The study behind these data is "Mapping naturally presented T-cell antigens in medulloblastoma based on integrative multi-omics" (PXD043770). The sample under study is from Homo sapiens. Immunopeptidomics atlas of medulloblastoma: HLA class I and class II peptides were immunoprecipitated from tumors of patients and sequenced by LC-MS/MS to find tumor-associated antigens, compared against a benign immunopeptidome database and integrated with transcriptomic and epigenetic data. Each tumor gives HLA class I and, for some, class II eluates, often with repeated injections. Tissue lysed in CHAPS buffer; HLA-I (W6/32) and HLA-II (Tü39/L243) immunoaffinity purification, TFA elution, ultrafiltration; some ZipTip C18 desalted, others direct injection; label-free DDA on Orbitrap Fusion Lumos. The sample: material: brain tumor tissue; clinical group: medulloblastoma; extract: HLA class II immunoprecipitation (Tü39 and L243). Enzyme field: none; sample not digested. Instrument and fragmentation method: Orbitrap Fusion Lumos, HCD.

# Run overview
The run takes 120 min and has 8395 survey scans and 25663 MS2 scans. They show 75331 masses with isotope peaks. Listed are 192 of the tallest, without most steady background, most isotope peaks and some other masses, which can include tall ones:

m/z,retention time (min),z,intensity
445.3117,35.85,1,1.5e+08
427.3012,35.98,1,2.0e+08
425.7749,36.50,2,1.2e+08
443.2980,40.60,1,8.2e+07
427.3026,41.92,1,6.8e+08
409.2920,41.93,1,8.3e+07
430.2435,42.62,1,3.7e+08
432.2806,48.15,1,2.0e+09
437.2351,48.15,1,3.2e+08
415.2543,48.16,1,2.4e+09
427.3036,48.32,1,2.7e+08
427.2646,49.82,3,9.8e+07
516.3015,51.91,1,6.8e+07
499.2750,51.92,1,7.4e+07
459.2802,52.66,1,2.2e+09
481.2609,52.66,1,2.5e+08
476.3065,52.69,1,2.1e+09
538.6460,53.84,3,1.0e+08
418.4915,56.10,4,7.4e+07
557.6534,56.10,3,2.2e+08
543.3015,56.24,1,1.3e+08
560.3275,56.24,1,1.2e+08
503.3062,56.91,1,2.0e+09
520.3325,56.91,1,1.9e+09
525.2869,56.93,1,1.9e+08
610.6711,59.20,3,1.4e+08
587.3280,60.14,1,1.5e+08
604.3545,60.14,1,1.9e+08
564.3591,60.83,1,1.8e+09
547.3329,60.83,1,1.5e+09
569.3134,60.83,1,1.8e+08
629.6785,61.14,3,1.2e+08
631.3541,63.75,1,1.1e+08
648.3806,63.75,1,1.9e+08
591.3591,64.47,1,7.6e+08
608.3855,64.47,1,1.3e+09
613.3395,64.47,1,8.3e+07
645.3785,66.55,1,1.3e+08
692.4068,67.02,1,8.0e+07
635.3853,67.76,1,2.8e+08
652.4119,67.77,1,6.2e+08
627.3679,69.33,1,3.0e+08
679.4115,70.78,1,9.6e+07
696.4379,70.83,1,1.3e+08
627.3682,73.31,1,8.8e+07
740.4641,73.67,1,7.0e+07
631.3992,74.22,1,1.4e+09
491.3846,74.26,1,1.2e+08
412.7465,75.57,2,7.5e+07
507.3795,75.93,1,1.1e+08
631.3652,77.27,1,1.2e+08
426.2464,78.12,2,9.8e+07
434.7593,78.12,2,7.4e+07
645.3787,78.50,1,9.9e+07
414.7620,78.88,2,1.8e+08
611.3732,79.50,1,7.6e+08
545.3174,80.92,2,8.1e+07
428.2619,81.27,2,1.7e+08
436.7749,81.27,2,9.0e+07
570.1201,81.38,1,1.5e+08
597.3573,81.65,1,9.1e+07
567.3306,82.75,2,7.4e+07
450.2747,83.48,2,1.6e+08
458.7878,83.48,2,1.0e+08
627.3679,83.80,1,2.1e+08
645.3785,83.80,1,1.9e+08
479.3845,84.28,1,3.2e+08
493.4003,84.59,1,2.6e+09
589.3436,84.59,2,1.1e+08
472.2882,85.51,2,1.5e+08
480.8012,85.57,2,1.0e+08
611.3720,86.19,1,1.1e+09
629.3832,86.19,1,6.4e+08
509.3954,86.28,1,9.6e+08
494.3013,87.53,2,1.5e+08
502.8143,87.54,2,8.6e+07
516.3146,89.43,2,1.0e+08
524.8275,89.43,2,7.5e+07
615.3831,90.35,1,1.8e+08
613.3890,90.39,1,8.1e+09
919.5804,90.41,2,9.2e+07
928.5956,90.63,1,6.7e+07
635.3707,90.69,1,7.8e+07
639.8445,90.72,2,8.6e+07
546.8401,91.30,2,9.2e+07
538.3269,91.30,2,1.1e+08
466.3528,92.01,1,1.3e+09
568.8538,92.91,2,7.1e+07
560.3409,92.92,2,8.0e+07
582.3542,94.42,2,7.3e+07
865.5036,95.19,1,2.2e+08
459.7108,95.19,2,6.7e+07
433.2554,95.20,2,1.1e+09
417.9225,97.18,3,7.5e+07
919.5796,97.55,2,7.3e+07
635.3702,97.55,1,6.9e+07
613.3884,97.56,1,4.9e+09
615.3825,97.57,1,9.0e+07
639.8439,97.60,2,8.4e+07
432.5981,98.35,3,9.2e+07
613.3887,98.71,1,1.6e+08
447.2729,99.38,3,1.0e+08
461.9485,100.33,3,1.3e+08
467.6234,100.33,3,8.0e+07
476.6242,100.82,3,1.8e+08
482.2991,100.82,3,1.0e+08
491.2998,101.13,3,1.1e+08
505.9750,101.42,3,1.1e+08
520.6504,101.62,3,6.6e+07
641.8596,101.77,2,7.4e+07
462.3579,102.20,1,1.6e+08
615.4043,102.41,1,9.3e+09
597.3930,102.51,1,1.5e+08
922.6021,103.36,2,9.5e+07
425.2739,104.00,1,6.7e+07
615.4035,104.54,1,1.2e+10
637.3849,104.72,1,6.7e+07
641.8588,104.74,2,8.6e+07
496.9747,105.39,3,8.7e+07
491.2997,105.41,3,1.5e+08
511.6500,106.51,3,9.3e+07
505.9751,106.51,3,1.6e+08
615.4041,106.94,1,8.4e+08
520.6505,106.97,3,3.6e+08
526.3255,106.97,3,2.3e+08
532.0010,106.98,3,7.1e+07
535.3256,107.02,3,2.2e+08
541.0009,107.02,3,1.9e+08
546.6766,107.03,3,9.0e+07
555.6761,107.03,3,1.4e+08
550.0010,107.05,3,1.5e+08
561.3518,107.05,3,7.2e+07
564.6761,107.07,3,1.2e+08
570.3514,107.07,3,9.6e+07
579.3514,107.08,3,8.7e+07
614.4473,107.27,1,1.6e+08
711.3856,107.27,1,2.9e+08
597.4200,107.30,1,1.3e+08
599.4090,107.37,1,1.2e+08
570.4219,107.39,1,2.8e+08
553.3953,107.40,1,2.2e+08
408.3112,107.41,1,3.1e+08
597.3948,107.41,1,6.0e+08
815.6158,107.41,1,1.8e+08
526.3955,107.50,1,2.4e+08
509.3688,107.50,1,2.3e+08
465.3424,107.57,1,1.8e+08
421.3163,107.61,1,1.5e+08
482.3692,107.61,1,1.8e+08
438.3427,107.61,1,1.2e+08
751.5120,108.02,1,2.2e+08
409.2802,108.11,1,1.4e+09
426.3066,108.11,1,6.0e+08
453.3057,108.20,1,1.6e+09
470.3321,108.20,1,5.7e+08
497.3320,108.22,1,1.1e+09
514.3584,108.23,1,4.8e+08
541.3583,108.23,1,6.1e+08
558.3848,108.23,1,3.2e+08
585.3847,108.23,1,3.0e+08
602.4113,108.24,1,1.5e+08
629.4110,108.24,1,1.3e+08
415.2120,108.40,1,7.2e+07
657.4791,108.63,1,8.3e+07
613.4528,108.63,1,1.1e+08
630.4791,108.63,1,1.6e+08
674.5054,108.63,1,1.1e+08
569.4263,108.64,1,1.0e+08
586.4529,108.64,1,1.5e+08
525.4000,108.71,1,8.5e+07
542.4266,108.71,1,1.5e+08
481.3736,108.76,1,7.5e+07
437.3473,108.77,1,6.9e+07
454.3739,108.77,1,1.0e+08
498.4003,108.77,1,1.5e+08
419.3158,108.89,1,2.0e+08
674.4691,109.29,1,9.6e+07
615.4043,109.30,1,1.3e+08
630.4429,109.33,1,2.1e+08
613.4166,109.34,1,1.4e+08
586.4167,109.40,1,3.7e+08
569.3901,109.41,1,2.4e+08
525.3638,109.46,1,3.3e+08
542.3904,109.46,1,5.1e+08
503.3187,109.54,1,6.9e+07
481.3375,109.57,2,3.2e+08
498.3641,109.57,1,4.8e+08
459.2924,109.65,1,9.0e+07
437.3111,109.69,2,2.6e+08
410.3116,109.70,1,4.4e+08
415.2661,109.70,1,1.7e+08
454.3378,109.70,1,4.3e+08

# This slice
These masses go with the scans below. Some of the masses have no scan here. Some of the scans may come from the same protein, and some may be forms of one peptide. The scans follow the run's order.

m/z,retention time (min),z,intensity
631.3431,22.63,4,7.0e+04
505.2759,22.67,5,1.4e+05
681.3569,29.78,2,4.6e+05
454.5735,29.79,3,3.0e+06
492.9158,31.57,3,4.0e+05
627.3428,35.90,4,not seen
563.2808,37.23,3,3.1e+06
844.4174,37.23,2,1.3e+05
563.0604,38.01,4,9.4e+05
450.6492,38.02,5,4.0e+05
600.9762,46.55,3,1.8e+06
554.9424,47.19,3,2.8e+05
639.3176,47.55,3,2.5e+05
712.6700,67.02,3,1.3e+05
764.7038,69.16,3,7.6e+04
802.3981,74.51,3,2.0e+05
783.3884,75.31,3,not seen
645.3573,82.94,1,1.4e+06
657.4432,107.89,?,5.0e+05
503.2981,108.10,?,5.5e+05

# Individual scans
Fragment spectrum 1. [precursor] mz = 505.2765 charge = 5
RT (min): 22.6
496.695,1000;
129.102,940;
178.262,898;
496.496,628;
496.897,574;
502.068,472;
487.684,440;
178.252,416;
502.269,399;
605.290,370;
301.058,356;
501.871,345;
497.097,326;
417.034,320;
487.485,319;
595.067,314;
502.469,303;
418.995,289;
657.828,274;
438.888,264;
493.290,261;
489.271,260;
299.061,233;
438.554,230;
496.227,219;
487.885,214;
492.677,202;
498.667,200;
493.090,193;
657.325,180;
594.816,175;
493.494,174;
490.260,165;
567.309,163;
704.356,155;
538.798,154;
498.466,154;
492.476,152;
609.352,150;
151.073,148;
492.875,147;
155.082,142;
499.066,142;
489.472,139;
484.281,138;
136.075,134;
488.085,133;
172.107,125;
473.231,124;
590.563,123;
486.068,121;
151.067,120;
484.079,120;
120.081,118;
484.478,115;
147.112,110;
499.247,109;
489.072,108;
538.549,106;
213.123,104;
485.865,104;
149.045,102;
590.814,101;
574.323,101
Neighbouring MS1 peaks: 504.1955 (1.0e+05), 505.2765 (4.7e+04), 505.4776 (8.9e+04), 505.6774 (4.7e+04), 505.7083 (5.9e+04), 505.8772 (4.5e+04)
Candidate sequences:
* KEGGPNNHLLKNM[+15.9949]KKIVDQNTK - 0.90
Fragment matches: 129.102 is y1-H2O; 147.112 is y1; 473.231 is y4-NH3; 490.260 is y4; 492.476 is precursor-CH4SO^5+; 492.677 is precursor-CH4SO^5+ isotope; 492.875 is precursor-CH4SO^5+ 2nd isotope; 501.871 is precursor-NH3^5+; 502.068 is precursor-NH3^5+ isotope; 502.269 is precursor-NH3^5+ 2nd isotope; 502.469 is precursor-NH3^5+ 3rd isotope; 605.290 is y5; 609.352 is y15^3+; 704.356 is y6

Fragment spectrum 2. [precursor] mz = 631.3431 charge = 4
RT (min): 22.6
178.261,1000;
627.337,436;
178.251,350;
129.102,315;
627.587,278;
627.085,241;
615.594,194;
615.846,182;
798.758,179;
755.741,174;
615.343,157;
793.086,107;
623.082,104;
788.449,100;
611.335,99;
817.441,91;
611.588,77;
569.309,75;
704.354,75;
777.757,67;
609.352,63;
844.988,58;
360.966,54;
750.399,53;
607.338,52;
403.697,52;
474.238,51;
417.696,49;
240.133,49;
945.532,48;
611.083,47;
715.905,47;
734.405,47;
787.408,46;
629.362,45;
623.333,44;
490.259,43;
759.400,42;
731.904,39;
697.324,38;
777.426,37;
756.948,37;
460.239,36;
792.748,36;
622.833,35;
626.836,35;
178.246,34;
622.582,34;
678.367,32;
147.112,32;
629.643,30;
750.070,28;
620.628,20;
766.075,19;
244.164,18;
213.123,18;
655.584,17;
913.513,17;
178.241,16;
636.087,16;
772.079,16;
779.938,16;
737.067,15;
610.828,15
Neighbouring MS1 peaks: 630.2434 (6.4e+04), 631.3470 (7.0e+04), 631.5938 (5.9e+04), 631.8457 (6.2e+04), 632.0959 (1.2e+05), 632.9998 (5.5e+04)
The same neutral mass as scan 1, at another charge and at about the same time. Recurring here: that scan's y1, y4, y6 and y15^3+.
Candidate sequences:
* KEGGPNNHLLKNM[+15.9949]KKIVDQNTK - 0.99
Fragment matches: 129.102 is y1-H2O; 147.112 is y1; 240.133 is b2-H2O; 417.696 is b8^2+; 474.238 is b9^2+; 490.259 is y4; 569.309 is b15^3+; 609.352 is y15^3+; 610.828 is y10^2+; 615.343 is precursor-CH4SO^4+; 615.594 is precursor-CH4SO^4+ isotope; 615.846 is precursor-CH4SO^4+ 2nd isotope; 626.836 is precursor-H2O^4+; 627.085 is precursor-NH3^4+; 627.337 is precursor-NH3^4+ isotope; 627.587 is precursor-NH3^4+ 2nd isotope; 678.367 is b18^3+; 697.324 is b7; 704.354 is y6; 731.904 is y12^2+; 755.741 is y20^3+; 779.938 is y13-NH3^2+; 788.449 is y13^2+; 792.748 is b21^3+; 798.758 is y21^3+; 817.441 is y7; 844.988 is y14^2+; 913.513 is y15^2+; 945.532 is y8

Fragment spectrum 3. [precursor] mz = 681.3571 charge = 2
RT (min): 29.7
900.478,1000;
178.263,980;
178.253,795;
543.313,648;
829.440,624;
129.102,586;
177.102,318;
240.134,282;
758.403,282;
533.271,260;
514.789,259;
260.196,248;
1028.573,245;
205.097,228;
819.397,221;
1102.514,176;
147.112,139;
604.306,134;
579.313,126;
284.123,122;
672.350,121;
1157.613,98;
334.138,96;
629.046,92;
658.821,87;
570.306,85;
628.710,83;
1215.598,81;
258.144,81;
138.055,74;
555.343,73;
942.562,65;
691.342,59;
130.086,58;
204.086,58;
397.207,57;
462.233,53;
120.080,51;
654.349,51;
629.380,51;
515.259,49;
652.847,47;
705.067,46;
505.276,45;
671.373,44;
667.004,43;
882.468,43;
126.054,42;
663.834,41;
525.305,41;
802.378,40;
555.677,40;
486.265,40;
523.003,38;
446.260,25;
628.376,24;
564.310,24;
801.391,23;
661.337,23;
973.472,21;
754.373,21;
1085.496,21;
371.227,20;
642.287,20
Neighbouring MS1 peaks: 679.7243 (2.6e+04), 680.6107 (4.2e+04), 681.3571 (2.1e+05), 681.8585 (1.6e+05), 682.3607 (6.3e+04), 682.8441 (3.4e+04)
Candidate sequences:
* GFEKAASQPGELK - 0.99
Fragment matches: 120.080 is F immonium; 129.102 is y1-H2O; 130.086 is y1-NH3; 147.112 is y1; 177.102 is a2; 205.097 is b2; 240.134 is internal EK-H2O; 258.144 is internal EK; 260.196 is y2; 284.123 is internal PGE; 334.138 is b3; 371.227 is y3-H2O; 397.207 is internal PGEL; 446.260 is y4; 462.233 is b4; 505.276 is a5; 514.789 is y10^2+; 515.259 is b5-H2O; 525.305 is y5-H2O; 533.271 is b5; 543.313 is y5; 570.306 is y11-H2O^2+; 579.313 is y11^2+; 604.306 is b6; 652.847 is y12^2+; 654.349 is y6-NH3; 671.373 is y6; 672.350 is precursor-H2O^2+; 691.342 is b7; 758.403 is y7; 801.391 is b8-H2O; 802.378 is b8-NH3; 819.397 is b8; 829.440 is y8; 882.468 is y9-H2O; 900.478 is y9; 973.472 is b10; 1028.573 is y10; 1085.496 is b11-NH3; 1102.514 is b11; 1157.613 is y11; 1215.598 is b12

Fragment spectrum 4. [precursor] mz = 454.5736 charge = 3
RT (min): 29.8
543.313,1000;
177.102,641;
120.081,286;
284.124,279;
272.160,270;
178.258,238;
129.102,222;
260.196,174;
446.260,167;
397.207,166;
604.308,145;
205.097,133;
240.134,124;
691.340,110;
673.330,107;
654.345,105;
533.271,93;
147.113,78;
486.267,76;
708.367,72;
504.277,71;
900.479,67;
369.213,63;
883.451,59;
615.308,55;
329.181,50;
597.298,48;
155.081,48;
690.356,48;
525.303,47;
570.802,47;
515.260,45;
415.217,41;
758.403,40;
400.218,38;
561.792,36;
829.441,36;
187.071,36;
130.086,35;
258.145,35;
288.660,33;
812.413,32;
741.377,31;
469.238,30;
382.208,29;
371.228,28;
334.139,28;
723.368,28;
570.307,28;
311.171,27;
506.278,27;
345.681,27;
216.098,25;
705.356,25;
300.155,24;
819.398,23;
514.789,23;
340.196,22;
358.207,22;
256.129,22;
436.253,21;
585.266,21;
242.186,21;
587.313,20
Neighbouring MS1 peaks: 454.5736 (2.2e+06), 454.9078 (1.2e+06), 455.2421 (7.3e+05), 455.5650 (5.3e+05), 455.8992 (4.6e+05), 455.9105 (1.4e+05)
The same neutral mass as scan 3, in a different charge state and at about the same time. The peaks in common include that scan's y1, y2, y4, y5, y7, y8, y9 and y10^2+.
Candidate sequences:
* GFEKAASQPGELK - 0.99
Fragment matches: 120.081 is F immonium; 129.102 is y1-H2O; 130.086 is y1-NH3; 147.113 is y1; 155.081 is internal PG; 177.102 is a2; 187.071 is internal GE; 205.097 is b2; 216.098 is internal SQ; 240.134 is internal EK-H2O; 242.186 is y2-H2O; 258.145 is internal EK; 260.196 is y2; 272.160 is y5^2+; 284.124 is internal PGE; 300.155 is internal GEL; 311.171 is internal EKA-H2O; 329.181 is internal EKA; 334.139 is b3; 358.207 is internal KAAS; 371.228 is y3-H2O; 397.207 is internal PGEL; 400.218 is internal EKAA; 446.260 is y4; 506.278 is y10-NH3^2+; 514.789 is y10^2+; 515.260 is b5-H2O; 525.303 is y5-H2O; 533.271 is b5; 543.313 is y5; 570.307 is y11-H2O^2+; 570.802 is y11-NH3^2+; 604.308 is b6; 654.345 is y6-NH3; 673.330 is b7-H2O; 691.340 is b7; 741.377 is y7-NH3; 758.403 is y7; 812.413 is y8-NH3; 819.398 is b8; 829.441 is y8; 883.451 is y9-NH3; 900.479 is y9

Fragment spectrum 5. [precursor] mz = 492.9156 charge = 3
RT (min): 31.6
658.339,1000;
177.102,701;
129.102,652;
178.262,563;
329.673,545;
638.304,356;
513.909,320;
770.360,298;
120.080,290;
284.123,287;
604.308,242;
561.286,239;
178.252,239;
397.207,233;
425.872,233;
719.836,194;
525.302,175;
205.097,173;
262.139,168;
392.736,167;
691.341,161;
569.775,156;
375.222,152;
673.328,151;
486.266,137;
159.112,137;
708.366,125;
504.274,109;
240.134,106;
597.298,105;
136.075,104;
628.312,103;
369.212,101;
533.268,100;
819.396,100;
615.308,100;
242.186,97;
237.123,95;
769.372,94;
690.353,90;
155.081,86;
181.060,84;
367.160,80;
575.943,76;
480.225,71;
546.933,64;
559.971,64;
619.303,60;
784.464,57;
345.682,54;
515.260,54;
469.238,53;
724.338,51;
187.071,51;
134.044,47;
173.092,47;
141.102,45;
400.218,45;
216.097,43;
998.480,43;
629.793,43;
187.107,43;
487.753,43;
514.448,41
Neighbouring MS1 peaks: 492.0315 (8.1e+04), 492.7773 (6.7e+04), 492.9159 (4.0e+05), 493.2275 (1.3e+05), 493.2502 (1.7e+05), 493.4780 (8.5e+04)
Compared with scan 3, the neutral mass is about 115.03 Da heavier. The peaks in common include scan 3's b2, b5, b6, b7 and b8. Moved by the same mass: scan 3's y1 to 262.139 (y2 here), y2 to 375.222 (y3 here), y4 to 561.286 (y5 here), y5 to 658.339 (y6 here).
Candidate sequences:
* GFEKAASQPGELKD - 0.99
Fragment matches: 120.080 is F immonium; 134.044 is y1; 155.081 is internal PG; 177.102 is a2; 187.071 is internal GE; 205.097 is b2; 216.097 is internal SQ; 242.186 is internal LK; 262.139 is y2; 284.123 is internal PGE; 329.673 is y6^2+; 375.222 is y3; 397.207 is internal PGEL; 400.218 is internal EKAA; 515.260 is b5-H2O; 525.302 is internal PGELK; 533.268 is b5; 561.286 is y5; 604.308 is b6; 628.312 is y12-NH3^2+; 658.339 is y6; 673.328 is b7-H2O; 691.341 is b7; 769.372 is y7-NH3; 819.396 is b8; 998.480 is y10-NH3

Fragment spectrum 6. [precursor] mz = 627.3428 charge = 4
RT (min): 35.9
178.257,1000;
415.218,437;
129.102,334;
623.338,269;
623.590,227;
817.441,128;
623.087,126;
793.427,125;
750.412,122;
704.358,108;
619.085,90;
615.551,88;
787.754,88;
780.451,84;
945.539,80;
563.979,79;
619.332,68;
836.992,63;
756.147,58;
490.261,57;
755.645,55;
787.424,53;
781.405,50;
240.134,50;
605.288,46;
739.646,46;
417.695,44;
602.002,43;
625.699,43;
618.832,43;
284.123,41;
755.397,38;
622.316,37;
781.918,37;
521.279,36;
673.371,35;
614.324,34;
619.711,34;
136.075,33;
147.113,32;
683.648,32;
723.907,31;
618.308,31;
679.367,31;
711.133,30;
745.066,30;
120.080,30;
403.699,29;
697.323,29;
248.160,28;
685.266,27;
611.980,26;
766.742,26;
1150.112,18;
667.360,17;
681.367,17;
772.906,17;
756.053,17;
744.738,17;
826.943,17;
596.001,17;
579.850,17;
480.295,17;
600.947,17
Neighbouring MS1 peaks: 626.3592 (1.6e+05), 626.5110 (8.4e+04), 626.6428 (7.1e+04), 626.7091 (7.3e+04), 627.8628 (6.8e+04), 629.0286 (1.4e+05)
Against scan 2, the neutral mass is about 16.00 Da lighter. Shared peaks include that scan's b7, b8^2+, y1, y4, y6, y7 and y8. Shifted by that mass, divided by the ion's charge: that scan's b15^3+ to 563.979, b21^3+ to 787.424, y12^2+ to 723.907, y13^2+ to 780.451, y14^2+ to 836.992.
Candidate sequences:
* KEGGPNNHLLKNMKKIVDQNTK - 0.99
Fragment matches: 129.102 is y1-H2O; 147.113 is y1; 240.134 is b2-H2O; 248.160 is y2; 417.695 is b8^2+; 490.261 is y4; 521.279 is b14^3+; 563.979 is b15^3+; 605.288 is y5; 623.087 is precursor-NH3^4+; 623.338 is precursor-NH3^4+ isotope; 623.590 is precursor-NH3^4+ 2nd isotope; 697.323 is b7; 704.358 is y6; 723.907 is y12^2+; 750.412 is y20^3+; 772.906 is b14-NH3^2+; 780.451 is y13^2+; 787.424 is b21^3+; 787.754 is b21^3+ isotope; 793.427 is y21^3+; 817.441 is y7; 836.992 is y14^2+; 945.539 is y8

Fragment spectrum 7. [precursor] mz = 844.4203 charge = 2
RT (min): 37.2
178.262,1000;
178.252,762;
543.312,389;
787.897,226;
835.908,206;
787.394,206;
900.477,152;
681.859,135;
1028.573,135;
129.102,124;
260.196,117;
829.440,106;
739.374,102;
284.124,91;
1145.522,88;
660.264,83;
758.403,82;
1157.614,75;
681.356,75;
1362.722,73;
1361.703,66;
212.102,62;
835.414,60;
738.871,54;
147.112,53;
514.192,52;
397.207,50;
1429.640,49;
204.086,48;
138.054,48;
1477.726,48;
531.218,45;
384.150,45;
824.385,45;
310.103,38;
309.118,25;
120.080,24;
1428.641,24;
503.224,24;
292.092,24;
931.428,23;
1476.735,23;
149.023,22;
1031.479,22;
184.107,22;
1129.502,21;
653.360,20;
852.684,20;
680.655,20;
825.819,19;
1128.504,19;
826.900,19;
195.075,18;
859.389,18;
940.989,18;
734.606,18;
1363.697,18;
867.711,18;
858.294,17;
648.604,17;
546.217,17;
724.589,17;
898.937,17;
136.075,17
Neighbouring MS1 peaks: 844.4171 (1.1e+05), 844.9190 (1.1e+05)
Against scan 3, the neutral mass is about 326.13 Da heavier. Shared peaks include scan 3's y1, y2, y5, y7, y8, y9, y10 and y11. Shifted by that mass: that scan's b2 to 531.218 (b5 here), b3 to 660.264 (b6 here), b5 to 859.389 (b8 here), b8 to 1145.522 (b11 here), b11 to 1428.641 (b14 here).
Candidate sequences:
* NPDGFEKAASQPGELK - 0.99
Fragment matches: 120.080 is F immonium; 129.102 is y1-H2O; 147.112 is y1; 184.107 is a2; 195.075 is b2-NH3; 212.102 is b2; 260.196 is y2; 284.124 is internal PGE; 309.118 is b3-H2O; 310.103 is b3-NH3; 384.150 is b4; 397.207 is internal PGEL; 503.224 is a5; 514.192 is b5-NH3; 531.218 is b5; 543.312 is y5; 546.217 is internal PDGFE; 653.360 is y6-H2O; 660.264 is b6; 681.356 is y13^2+; 738.871 is y14^2+; 758.403 is y7; 787.394 is y15^2+; 787.897 is y15^2+ isotope; 829.440 is y8; 835.414 is precursor-H2O^2+; 835.908 is precursor-NH3^2+; 859.389 is b8; 900.477 is y9; 1028.573 is y10; 1128.504 is b11-NH3; 1129.502 is b11-NH3 isotope; 1145.522 is b11; 1157.614 is y11; 1361.703 is y13; 1428.641 is b14; 1476.735 is y14

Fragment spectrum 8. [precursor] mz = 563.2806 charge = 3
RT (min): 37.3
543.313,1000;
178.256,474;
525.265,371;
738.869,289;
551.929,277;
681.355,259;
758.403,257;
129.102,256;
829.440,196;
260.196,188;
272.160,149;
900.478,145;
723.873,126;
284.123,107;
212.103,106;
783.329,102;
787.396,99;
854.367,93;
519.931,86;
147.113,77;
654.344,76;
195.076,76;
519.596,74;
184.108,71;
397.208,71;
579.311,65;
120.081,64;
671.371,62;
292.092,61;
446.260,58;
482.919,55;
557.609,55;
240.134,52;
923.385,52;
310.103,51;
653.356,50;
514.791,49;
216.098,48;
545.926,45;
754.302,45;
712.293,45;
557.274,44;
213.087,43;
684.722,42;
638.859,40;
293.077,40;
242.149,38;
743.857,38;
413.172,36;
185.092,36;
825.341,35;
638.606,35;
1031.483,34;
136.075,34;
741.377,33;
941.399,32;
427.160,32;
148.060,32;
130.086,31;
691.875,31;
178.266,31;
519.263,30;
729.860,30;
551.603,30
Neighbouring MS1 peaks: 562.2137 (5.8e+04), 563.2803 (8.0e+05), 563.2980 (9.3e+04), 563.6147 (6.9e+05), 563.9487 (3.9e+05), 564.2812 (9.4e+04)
Same neutral mass as scan 7, in a different charge state and at about the same time. Shared peaks include scan 7's y2, y5, y7, y8, y9, y13^2+, y14^2+ and y15^2+.
Candidate sequences:
* NPDGFEKAASQPGELK - 0.99
Fragment matches: 120.081 is F immonium; 129.102 is y1-H2O; 130.086 is y1-NH3; 147.113 is y1; 184.108 is a2; 185.092 is internal PD-CO; 195.076 is b2-NH3; 212.103 is b2; 213.087 is internal PD; 216.098 is internal SQ; 260.196 is y2; 272.160 is y5^2+; 284.123 is internal PGE; 310.103 is b3-NH3; 397.208 is internal PGEL; 446.260 is y4; 514.791 is y10^2+; 525.265 is y15^3+; 543.313 is y5; 557.274 is precursor-H2O^3+; 557.609 is precursor-NH3^3+; 579.311 is y11^2+; 653.356 is y6-H2O; 654.344 is y6-NH3; 671.371 is y6; 681.355 is y13^2+; 729.860 is y14-H2O^2+; 738.869 is y14^2+; 741.377 is y7-NH3; 758.403 is y7; 787.396 is y15^2+; 829.440 is y8; 900.478 is y9

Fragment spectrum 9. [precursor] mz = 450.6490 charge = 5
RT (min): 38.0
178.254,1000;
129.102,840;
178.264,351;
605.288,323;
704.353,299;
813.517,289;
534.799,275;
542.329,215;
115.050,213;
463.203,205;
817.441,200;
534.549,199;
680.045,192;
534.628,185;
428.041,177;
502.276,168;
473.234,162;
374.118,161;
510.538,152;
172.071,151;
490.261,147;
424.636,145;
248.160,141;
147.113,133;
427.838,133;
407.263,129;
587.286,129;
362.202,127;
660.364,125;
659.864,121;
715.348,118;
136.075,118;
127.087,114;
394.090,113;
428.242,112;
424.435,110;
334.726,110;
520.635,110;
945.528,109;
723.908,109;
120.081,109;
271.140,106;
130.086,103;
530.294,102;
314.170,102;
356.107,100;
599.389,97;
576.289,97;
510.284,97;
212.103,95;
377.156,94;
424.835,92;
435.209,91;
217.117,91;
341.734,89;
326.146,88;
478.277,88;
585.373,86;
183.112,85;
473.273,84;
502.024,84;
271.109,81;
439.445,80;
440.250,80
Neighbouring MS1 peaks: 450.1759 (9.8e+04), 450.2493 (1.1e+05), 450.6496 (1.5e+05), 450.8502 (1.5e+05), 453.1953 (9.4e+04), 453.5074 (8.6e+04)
Relative to scan 6, this peptide measures about 257.13 Da lighter. Recurring here: scan 6's y1, y2, y4, y5, y6, y7, y8 and y12^2+.
Candidate sequences:
* GGPNNHLLKNMKKIVDQNTK - 0.99
Fragment matches: 115.050 is b2; 129.102 is y1-H2O; 130.086 is y1-NH3; 147.113 is y1; 212.103 is b3; 248.160 is y2; 326.146 is b4; 362.202 is y3; 427.838 is y18^5+; 428.041 is y18^5+ isotope; 428.242 is y18^5+ 2nd isotope; 463.203 is internal PNNH; 473.234 is y4-NH3; 473.273 is y8^2+; 478.277 is internal NHLL; 490.261 is y4; 520.635 is y13^3+; 576.289 is internal PNNHL; 605.288 is y5; 659.864 is y11^2+; 660.364 is y11^2+ isotope; 680.045 is y17^3+; 704.353 is y6; 723.908 is y12^2+; 817.441 is y7; 945.528 is y8

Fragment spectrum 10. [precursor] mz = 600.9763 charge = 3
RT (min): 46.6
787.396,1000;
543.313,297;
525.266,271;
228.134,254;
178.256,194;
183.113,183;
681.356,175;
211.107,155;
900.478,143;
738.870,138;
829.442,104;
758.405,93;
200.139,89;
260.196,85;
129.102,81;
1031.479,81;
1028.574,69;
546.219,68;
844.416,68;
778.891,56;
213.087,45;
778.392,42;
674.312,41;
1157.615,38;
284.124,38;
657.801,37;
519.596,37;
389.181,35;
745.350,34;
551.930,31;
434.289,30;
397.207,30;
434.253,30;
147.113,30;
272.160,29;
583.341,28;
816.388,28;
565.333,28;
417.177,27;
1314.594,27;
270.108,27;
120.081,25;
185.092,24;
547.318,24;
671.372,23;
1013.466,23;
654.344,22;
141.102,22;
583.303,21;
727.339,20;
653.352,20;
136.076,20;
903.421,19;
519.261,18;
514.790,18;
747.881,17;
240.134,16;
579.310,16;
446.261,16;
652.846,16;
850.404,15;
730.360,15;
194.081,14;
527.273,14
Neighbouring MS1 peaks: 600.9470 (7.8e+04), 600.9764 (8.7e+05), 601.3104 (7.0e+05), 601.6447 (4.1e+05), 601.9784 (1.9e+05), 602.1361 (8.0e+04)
Compared with scan 7, this peptide measures about 113.08 Da heavier. Recurring here: that scan's y7, y8, y9, y10, y11, y13^2+, y14^2+ and y15^2+.
Candidate sequences:
* LNPDGFEKAASQPGELK - 0.99
Fragment matches: 120.081 is F immonium; 129.102 is y1-H2O; 147.113 is y1; 185.092 is internal PD-CO; 200.139 is a2; 211.107 is b2-NH3; 213.087 is internal PD; 228.134 is b2; 260.196 is y2; 270.108 is internal PDG; 272.160 is y5^2+; 284.124 is internal PGE; 397.207 is internal PGEL; 417.177 is internal PDGF; 446.261 is y4; 514.790 is y10^2+; 525.266 is y15^3+; 543.313 is y5; 546.219 is internal PDGFE; 579.310 is y11^2+; 652.846 is y12^2+; 653.352 is y12^2+ isotope; 654.344 is y6-NH3; 671.372 is y6; 674.312 is internal PDGFEK; 681.356 is y13^2+; 730.360 is y14-NH3^2+; 738.870 is y14^2+; 758.405 is y7; 778.392 is y15-H2O^2+; 778.891 is y15-H2O^2+ isotope; 787.396 is y15^2+; 829.442 is y8; 844.416 is y16^2+; 900.478 is y9; 1028.574 is y10; 1157.615 is y11

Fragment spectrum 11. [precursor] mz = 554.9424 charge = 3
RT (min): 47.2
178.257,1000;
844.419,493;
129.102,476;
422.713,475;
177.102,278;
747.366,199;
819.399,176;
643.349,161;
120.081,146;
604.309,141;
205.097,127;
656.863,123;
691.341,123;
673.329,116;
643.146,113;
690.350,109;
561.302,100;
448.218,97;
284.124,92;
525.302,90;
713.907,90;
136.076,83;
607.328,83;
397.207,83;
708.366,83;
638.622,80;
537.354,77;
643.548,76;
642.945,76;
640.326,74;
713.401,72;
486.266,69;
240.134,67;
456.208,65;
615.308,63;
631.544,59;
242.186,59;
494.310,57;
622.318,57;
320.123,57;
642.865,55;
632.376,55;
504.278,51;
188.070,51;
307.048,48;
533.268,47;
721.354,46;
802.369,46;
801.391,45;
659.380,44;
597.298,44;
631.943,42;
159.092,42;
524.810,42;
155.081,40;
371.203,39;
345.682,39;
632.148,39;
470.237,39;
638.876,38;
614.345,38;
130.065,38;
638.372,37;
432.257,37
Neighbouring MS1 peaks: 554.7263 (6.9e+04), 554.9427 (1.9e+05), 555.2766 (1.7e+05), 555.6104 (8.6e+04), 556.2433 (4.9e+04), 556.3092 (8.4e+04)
Compared with scan 5, the neutral mass is about 186.08 Da heavier. Shared peaks include that scan's b2, b5, b6, b7 and b8. Moved by the same mass: that scan's y1 to 320.123 (y2 here), y2 to 448.218 (y3 here), y3 to 561.302 (y4 here), y5 to 747.366 (y6 here), y6 to 844.419 (y7 here).
Candidate sequences:
* GFEKAASQPGELKDW - 0.99
Fragment matches: 120.081 is F immonium; 155.081 is internal PG; 159.092 is W immonium; 177.102 is a2; 205.097 is b2; 242.186 is internal LK; 284.124 is internal PGE; 320.123 is y2; 397.207 is internal PGEL; 422.713 is y7^2+; 448.218 is y3; 525.302 is internal PGELK; 533.268 is b5; 561.302 is y4; 604.309 is b6; 640.326 is internal PGELKD; 673.329 is b7-H2O; 690.350 is y5; 691.341 is b7; 721.354 is b14-NH3^2+; 747.366 is y6; 801.391 is b8-H2O; 802.369 is b8-NH3; 819.399 is b8; 844.419 is y7

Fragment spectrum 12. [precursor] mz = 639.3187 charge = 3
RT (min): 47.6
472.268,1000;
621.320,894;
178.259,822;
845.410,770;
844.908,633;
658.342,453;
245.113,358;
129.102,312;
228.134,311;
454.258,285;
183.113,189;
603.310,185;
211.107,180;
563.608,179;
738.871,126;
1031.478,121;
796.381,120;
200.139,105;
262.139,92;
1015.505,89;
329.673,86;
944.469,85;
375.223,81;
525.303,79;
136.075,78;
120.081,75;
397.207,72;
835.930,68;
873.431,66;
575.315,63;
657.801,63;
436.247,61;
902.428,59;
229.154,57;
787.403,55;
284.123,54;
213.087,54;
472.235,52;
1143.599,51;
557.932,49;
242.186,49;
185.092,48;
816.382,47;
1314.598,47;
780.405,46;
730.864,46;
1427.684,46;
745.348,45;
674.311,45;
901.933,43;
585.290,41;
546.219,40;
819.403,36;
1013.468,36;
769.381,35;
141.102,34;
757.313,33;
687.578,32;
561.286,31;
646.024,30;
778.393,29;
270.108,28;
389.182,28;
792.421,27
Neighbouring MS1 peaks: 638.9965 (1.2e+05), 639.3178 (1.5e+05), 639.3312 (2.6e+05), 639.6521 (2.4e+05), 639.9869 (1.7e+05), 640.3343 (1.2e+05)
Relative to scan 10, this peptide measures about 115.03 Da heavier. The peaks in common include scan 10's b2. Moved by the same mass, divided by the ion's charge: that scan's y1 to 262.139 (y2 here), y2 to 375.223 (y3 here), y4 to 561.286 (y5 here), y5 to 658.342 (y6 here), y5^2+ to 329.673 (y6^2+ here).
Candidate sequences:
* LNPDGFEKAASQPGELKD - 0.99
Fragment matches: 120.081 is F immonium; 200.139 is a2; 211.107 is b2-NH3; 228.134 is b2; 245.113 is y2-NH3; 262.139 is y2; 270.108 is internal PDG; 284.123 is internal PGE; 329.673 is y6^2+; 375.223 is y3; 397.207 is internal PGEL; 525.303 is internal PGELK; 546.219 is internal PDGFE; 561.286 is y5; 563.608 is y16^3+; 658.342 is y6; 674.311 is internal PDGFEK; 738.871 is y14^2+; 796.381 is y15^2+; 844.908 is y16^2+; 845.410 is y16^2+ isotope; 873.431 is y8; 901.933 is y17^2+; 902.428 is y17^2+ isotope; 944.469 is y9; 1015.505 is y10; 1143.599 is y11

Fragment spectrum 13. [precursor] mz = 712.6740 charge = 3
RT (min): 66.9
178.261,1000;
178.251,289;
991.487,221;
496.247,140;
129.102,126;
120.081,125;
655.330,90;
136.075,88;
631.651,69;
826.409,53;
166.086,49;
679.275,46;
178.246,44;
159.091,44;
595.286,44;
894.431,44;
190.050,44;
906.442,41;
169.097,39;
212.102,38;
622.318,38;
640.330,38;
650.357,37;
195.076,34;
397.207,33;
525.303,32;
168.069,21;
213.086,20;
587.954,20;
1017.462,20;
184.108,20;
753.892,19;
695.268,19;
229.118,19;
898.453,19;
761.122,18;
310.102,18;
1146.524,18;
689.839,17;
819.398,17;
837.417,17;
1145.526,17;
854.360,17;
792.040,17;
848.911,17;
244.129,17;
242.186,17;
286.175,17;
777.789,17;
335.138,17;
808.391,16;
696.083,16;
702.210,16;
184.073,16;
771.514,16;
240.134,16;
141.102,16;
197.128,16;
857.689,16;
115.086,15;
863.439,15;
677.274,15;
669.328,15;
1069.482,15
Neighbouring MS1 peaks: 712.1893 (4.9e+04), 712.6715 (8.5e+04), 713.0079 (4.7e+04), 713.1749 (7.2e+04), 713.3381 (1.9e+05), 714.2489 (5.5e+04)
Compared with scan 7, this peptide measures about 448.17 Da heavier. Shared peaks include that scan's b2 and b11. Shifted by that mass: scan 7's y1 to 595.286 (y4 here), y5 to 991.487 (y8 here).
Candidate sequences:
* NPDGFEKAASQPGELKDWF - 0.90
Fragment matches: 120.081 is F immonium; 159.091 is W immonium; 166.086 is y1; 184.108 is a2; 195.076 is b2-NH3; 212.102 is b2; 310.102 is b3-NH3; 397.207 is internal PGEL; 496.247 is y8^2+; 525.303 is internal PGELK; 595.286 is y4; 640.330 is internal PGELKD; 819.398 is y6-H2O; 826.409 is b16-H2O^2+; 837.417 is y6; 894.431 is y7; 991.487 is y8; 1017.462 is b10; 1145.526 is b11; 1146.524 is b11 isotope

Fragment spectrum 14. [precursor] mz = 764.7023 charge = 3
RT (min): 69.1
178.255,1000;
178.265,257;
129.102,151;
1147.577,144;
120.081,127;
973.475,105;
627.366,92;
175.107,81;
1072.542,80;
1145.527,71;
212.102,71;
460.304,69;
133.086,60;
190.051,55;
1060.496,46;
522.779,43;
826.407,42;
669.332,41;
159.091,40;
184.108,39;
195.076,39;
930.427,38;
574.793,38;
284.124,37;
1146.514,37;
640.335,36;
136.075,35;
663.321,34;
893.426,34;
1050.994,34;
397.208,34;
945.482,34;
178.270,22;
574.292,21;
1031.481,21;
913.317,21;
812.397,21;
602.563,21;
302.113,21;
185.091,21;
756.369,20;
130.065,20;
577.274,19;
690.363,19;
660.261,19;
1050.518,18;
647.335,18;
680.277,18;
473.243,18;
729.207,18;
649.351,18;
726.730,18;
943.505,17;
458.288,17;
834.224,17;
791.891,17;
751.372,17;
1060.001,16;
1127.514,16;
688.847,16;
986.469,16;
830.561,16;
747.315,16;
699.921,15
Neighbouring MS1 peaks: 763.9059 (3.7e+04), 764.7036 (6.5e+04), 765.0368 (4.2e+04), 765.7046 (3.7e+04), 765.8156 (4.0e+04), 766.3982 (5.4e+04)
Against scan 13, the neutral mass is about 156.08 Da heavier. The peaks in common include scan 13's b2 and b11. Shifted by that mass, divided by the ion's charge: that scan's y4 to 751.372 (y6 here), y7 to 1050.518 (y9 here), y8 to 1147.577 (y10 here), y8^2+ to 574.292 (y10^2+ here).
Candidate sequences:
* NPDGFEKAASQPGELKDWFVG - 0.90
Fragment matches: 120.081 is F immonium; 159.091 is W immonium; 175.107 is y2; 184.108 is a2; 195.076 is b2-NH3; 212.102 is b2; 284.124 is internal PGE; 397.208 is internal PGEL; 574.292 is y10^2+; 577.274 is internal KDWF; 660.261 is b6; 751.372 is y6; 826.407 is b16-H2O^2+; 930.427 is b9; 1050.518 is y9; 1050.994 is b19-NH3^2+; 1127.514 is b11-H2O; 1145.527 is b11; 1147.577 is y10

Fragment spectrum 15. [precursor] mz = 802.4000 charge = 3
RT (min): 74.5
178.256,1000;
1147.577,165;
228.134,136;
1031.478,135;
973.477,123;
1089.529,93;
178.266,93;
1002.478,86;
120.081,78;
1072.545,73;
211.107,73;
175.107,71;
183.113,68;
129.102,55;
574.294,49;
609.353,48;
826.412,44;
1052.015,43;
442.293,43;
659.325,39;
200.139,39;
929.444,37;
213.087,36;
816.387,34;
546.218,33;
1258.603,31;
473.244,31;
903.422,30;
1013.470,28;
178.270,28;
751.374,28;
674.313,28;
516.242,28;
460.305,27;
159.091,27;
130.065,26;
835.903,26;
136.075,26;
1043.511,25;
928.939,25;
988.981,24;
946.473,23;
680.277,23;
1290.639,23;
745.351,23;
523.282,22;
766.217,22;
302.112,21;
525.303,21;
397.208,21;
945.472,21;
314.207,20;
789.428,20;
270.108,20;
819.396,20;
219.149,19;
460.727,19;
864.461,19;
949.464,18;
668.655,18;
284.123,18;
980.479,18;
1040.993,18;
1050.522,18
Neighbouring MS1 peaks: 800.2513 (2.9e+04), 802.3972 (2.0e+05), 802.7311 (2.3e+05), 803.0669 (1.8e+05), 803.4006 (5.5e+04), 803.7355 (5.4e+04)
Relative to scan 14, this peptide measures about 113.09 Da heavier. Shared peaks include scan 14's y2, y6, y9, y10 and y10^2+. Moved by the same mass: scan 14's b9 to 1043.511 (b10 here), b11 to 1258.603 (b12 here).
Candidate sequences:
* LNPDGFEKAASQPGELKDWFVG - 0.90
Fragment matches: 120.081 is F immonium; 159.091 is W immonium; 175.107 is y2; 200.139 is a2; 211.107 is b2-NH3; 228.134 is b2; 270.108 is internal PDG; 284.123 is internal PGE; 397.208 is internal PGEL; 525.303 is internal PGELK; 546.218 is internal PDGFE; 574.294 is y10^2+; 674.313 is internal PDGFEK; 751.374 is y6; 819.396 is b16-NH3^2+; 864.461 is y7; 946.473 is y17-NH3^2+; 949.464 is b18^2+; 1040.993 is y19^2+; 1043.511 is b10; 1050.522 is y9; 1089.529 is y20^2+; 1147.577 is y10; 1258.603 is b12

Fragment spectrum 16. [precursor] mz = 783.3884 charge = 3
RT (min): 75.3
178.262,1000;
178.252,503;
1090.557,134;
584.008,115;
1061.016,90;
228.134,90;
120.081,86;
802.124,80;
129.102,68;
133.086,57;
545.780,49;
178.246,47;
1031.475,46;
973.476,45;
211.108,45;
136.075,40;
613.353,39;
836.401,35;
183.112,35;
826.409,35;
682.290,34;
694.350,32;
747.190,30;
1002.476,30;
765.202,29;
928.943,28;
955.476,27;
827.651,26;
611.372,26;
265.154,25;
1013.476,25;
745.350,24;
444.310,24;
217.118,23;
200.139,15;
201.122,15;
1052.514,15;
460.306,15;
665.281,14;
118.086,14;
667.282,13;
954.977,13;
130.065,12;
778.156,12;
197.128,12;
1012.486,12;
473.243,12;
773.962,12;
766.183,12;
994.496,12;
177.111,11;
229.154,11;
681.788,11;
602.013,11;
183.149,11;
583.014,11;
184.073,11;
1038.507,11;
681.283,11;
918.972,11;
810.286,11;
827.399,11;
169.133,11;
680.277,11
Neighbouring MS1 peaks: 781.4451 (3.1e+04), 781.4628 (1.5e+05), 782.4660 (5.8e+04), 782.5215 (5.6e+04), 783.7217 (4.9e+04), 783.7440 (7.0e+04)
Compared with scan 15, this peptide measures about 57.03 Da lighter. Shared peaks include scan 15's b2. Moved by the same mass, divided by the ion's charge: that scan's y6 to 694.350 (y5 here), y10 to 1090.557 (y9 here), y10^2+ to 545.780 (y9^2+ here), y19^2+ to 1012.486 (y18^2+ here), y20^2+ to 1061.016 (y19^2+ here).
Candidate sequences:
* LNPDGFEKAASQPGELKDWFV - 0.90
Fragment matches: 118.086 is y1; 120.081 is F immonium; 200.139 is a2; 211.108 is b2-NH3; 228.134 is b2; 265.154 is y2; 545.780 is y9^2+; 694.350 is y5; 954.977 is y17^2+; 955.476 is y17^2+ isotope; 1012.486 is y18^2+; 1061.016 is y19^2+; 1090.557 is y9

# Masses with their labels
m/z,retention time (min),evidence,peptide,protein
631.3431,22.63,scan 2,KEGGPNNHLLKNM[+15.9949]KKIVDQNTK,CPE
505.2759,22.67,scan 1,KEGGPNNHLLKNM[+15.9949]KKIVDQNTK,CPE
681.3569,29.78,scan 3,GFEKAASQPGELK,CPE
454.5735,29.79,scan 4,GFEKAASQPGELK,CPE
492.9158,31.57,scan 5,GFEKAASQPGELKD,CPE
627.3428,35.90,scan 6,KEGGPNNHLLKNMKKIVDQNTK,CPE
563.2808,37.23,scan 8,NPDGFEKAASQPGELK,CPE
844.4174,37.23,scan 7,NPDGFEKAASQPGELK,CPE
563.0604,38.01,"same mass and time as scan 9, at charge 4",GGPNNHLLKNMKKIVDQNTK,CPE
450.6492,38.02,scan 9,GGPNNHLLKNMKKIVDQNTK,CPE
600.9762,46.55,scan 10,LNPDGFEKAASQPGELK,CPE
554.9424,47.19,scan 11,GFEKAASQPGELKDW,CPE
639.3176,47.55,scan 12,LNPDGFEKAASQPGELKD,CPE
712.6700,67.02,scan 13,NPDGFEKAASQPGELKDWF,CPE
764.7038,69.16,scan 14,NPDGFEKAASQPGELKDWFVG,CPE
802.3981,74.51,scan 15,LNPDGFEKAASQPGELKDWFVG,CPE
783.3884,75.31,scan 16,LNPDGFEKAASQPGELKDWFV,CPE
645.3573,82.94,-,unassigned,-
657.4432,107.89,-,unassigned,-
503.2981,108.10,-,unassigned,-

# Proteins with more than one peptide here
- Scans 1, 2, 3, 4, 5, 6, 7, 8, 9, 10, 11, 12, 13, 14, 15 and 16: 12 peptides of Carboxypeptidase E (CPE, P16870). These scans cover residues 157-178 and 203-224 of its 476 residues.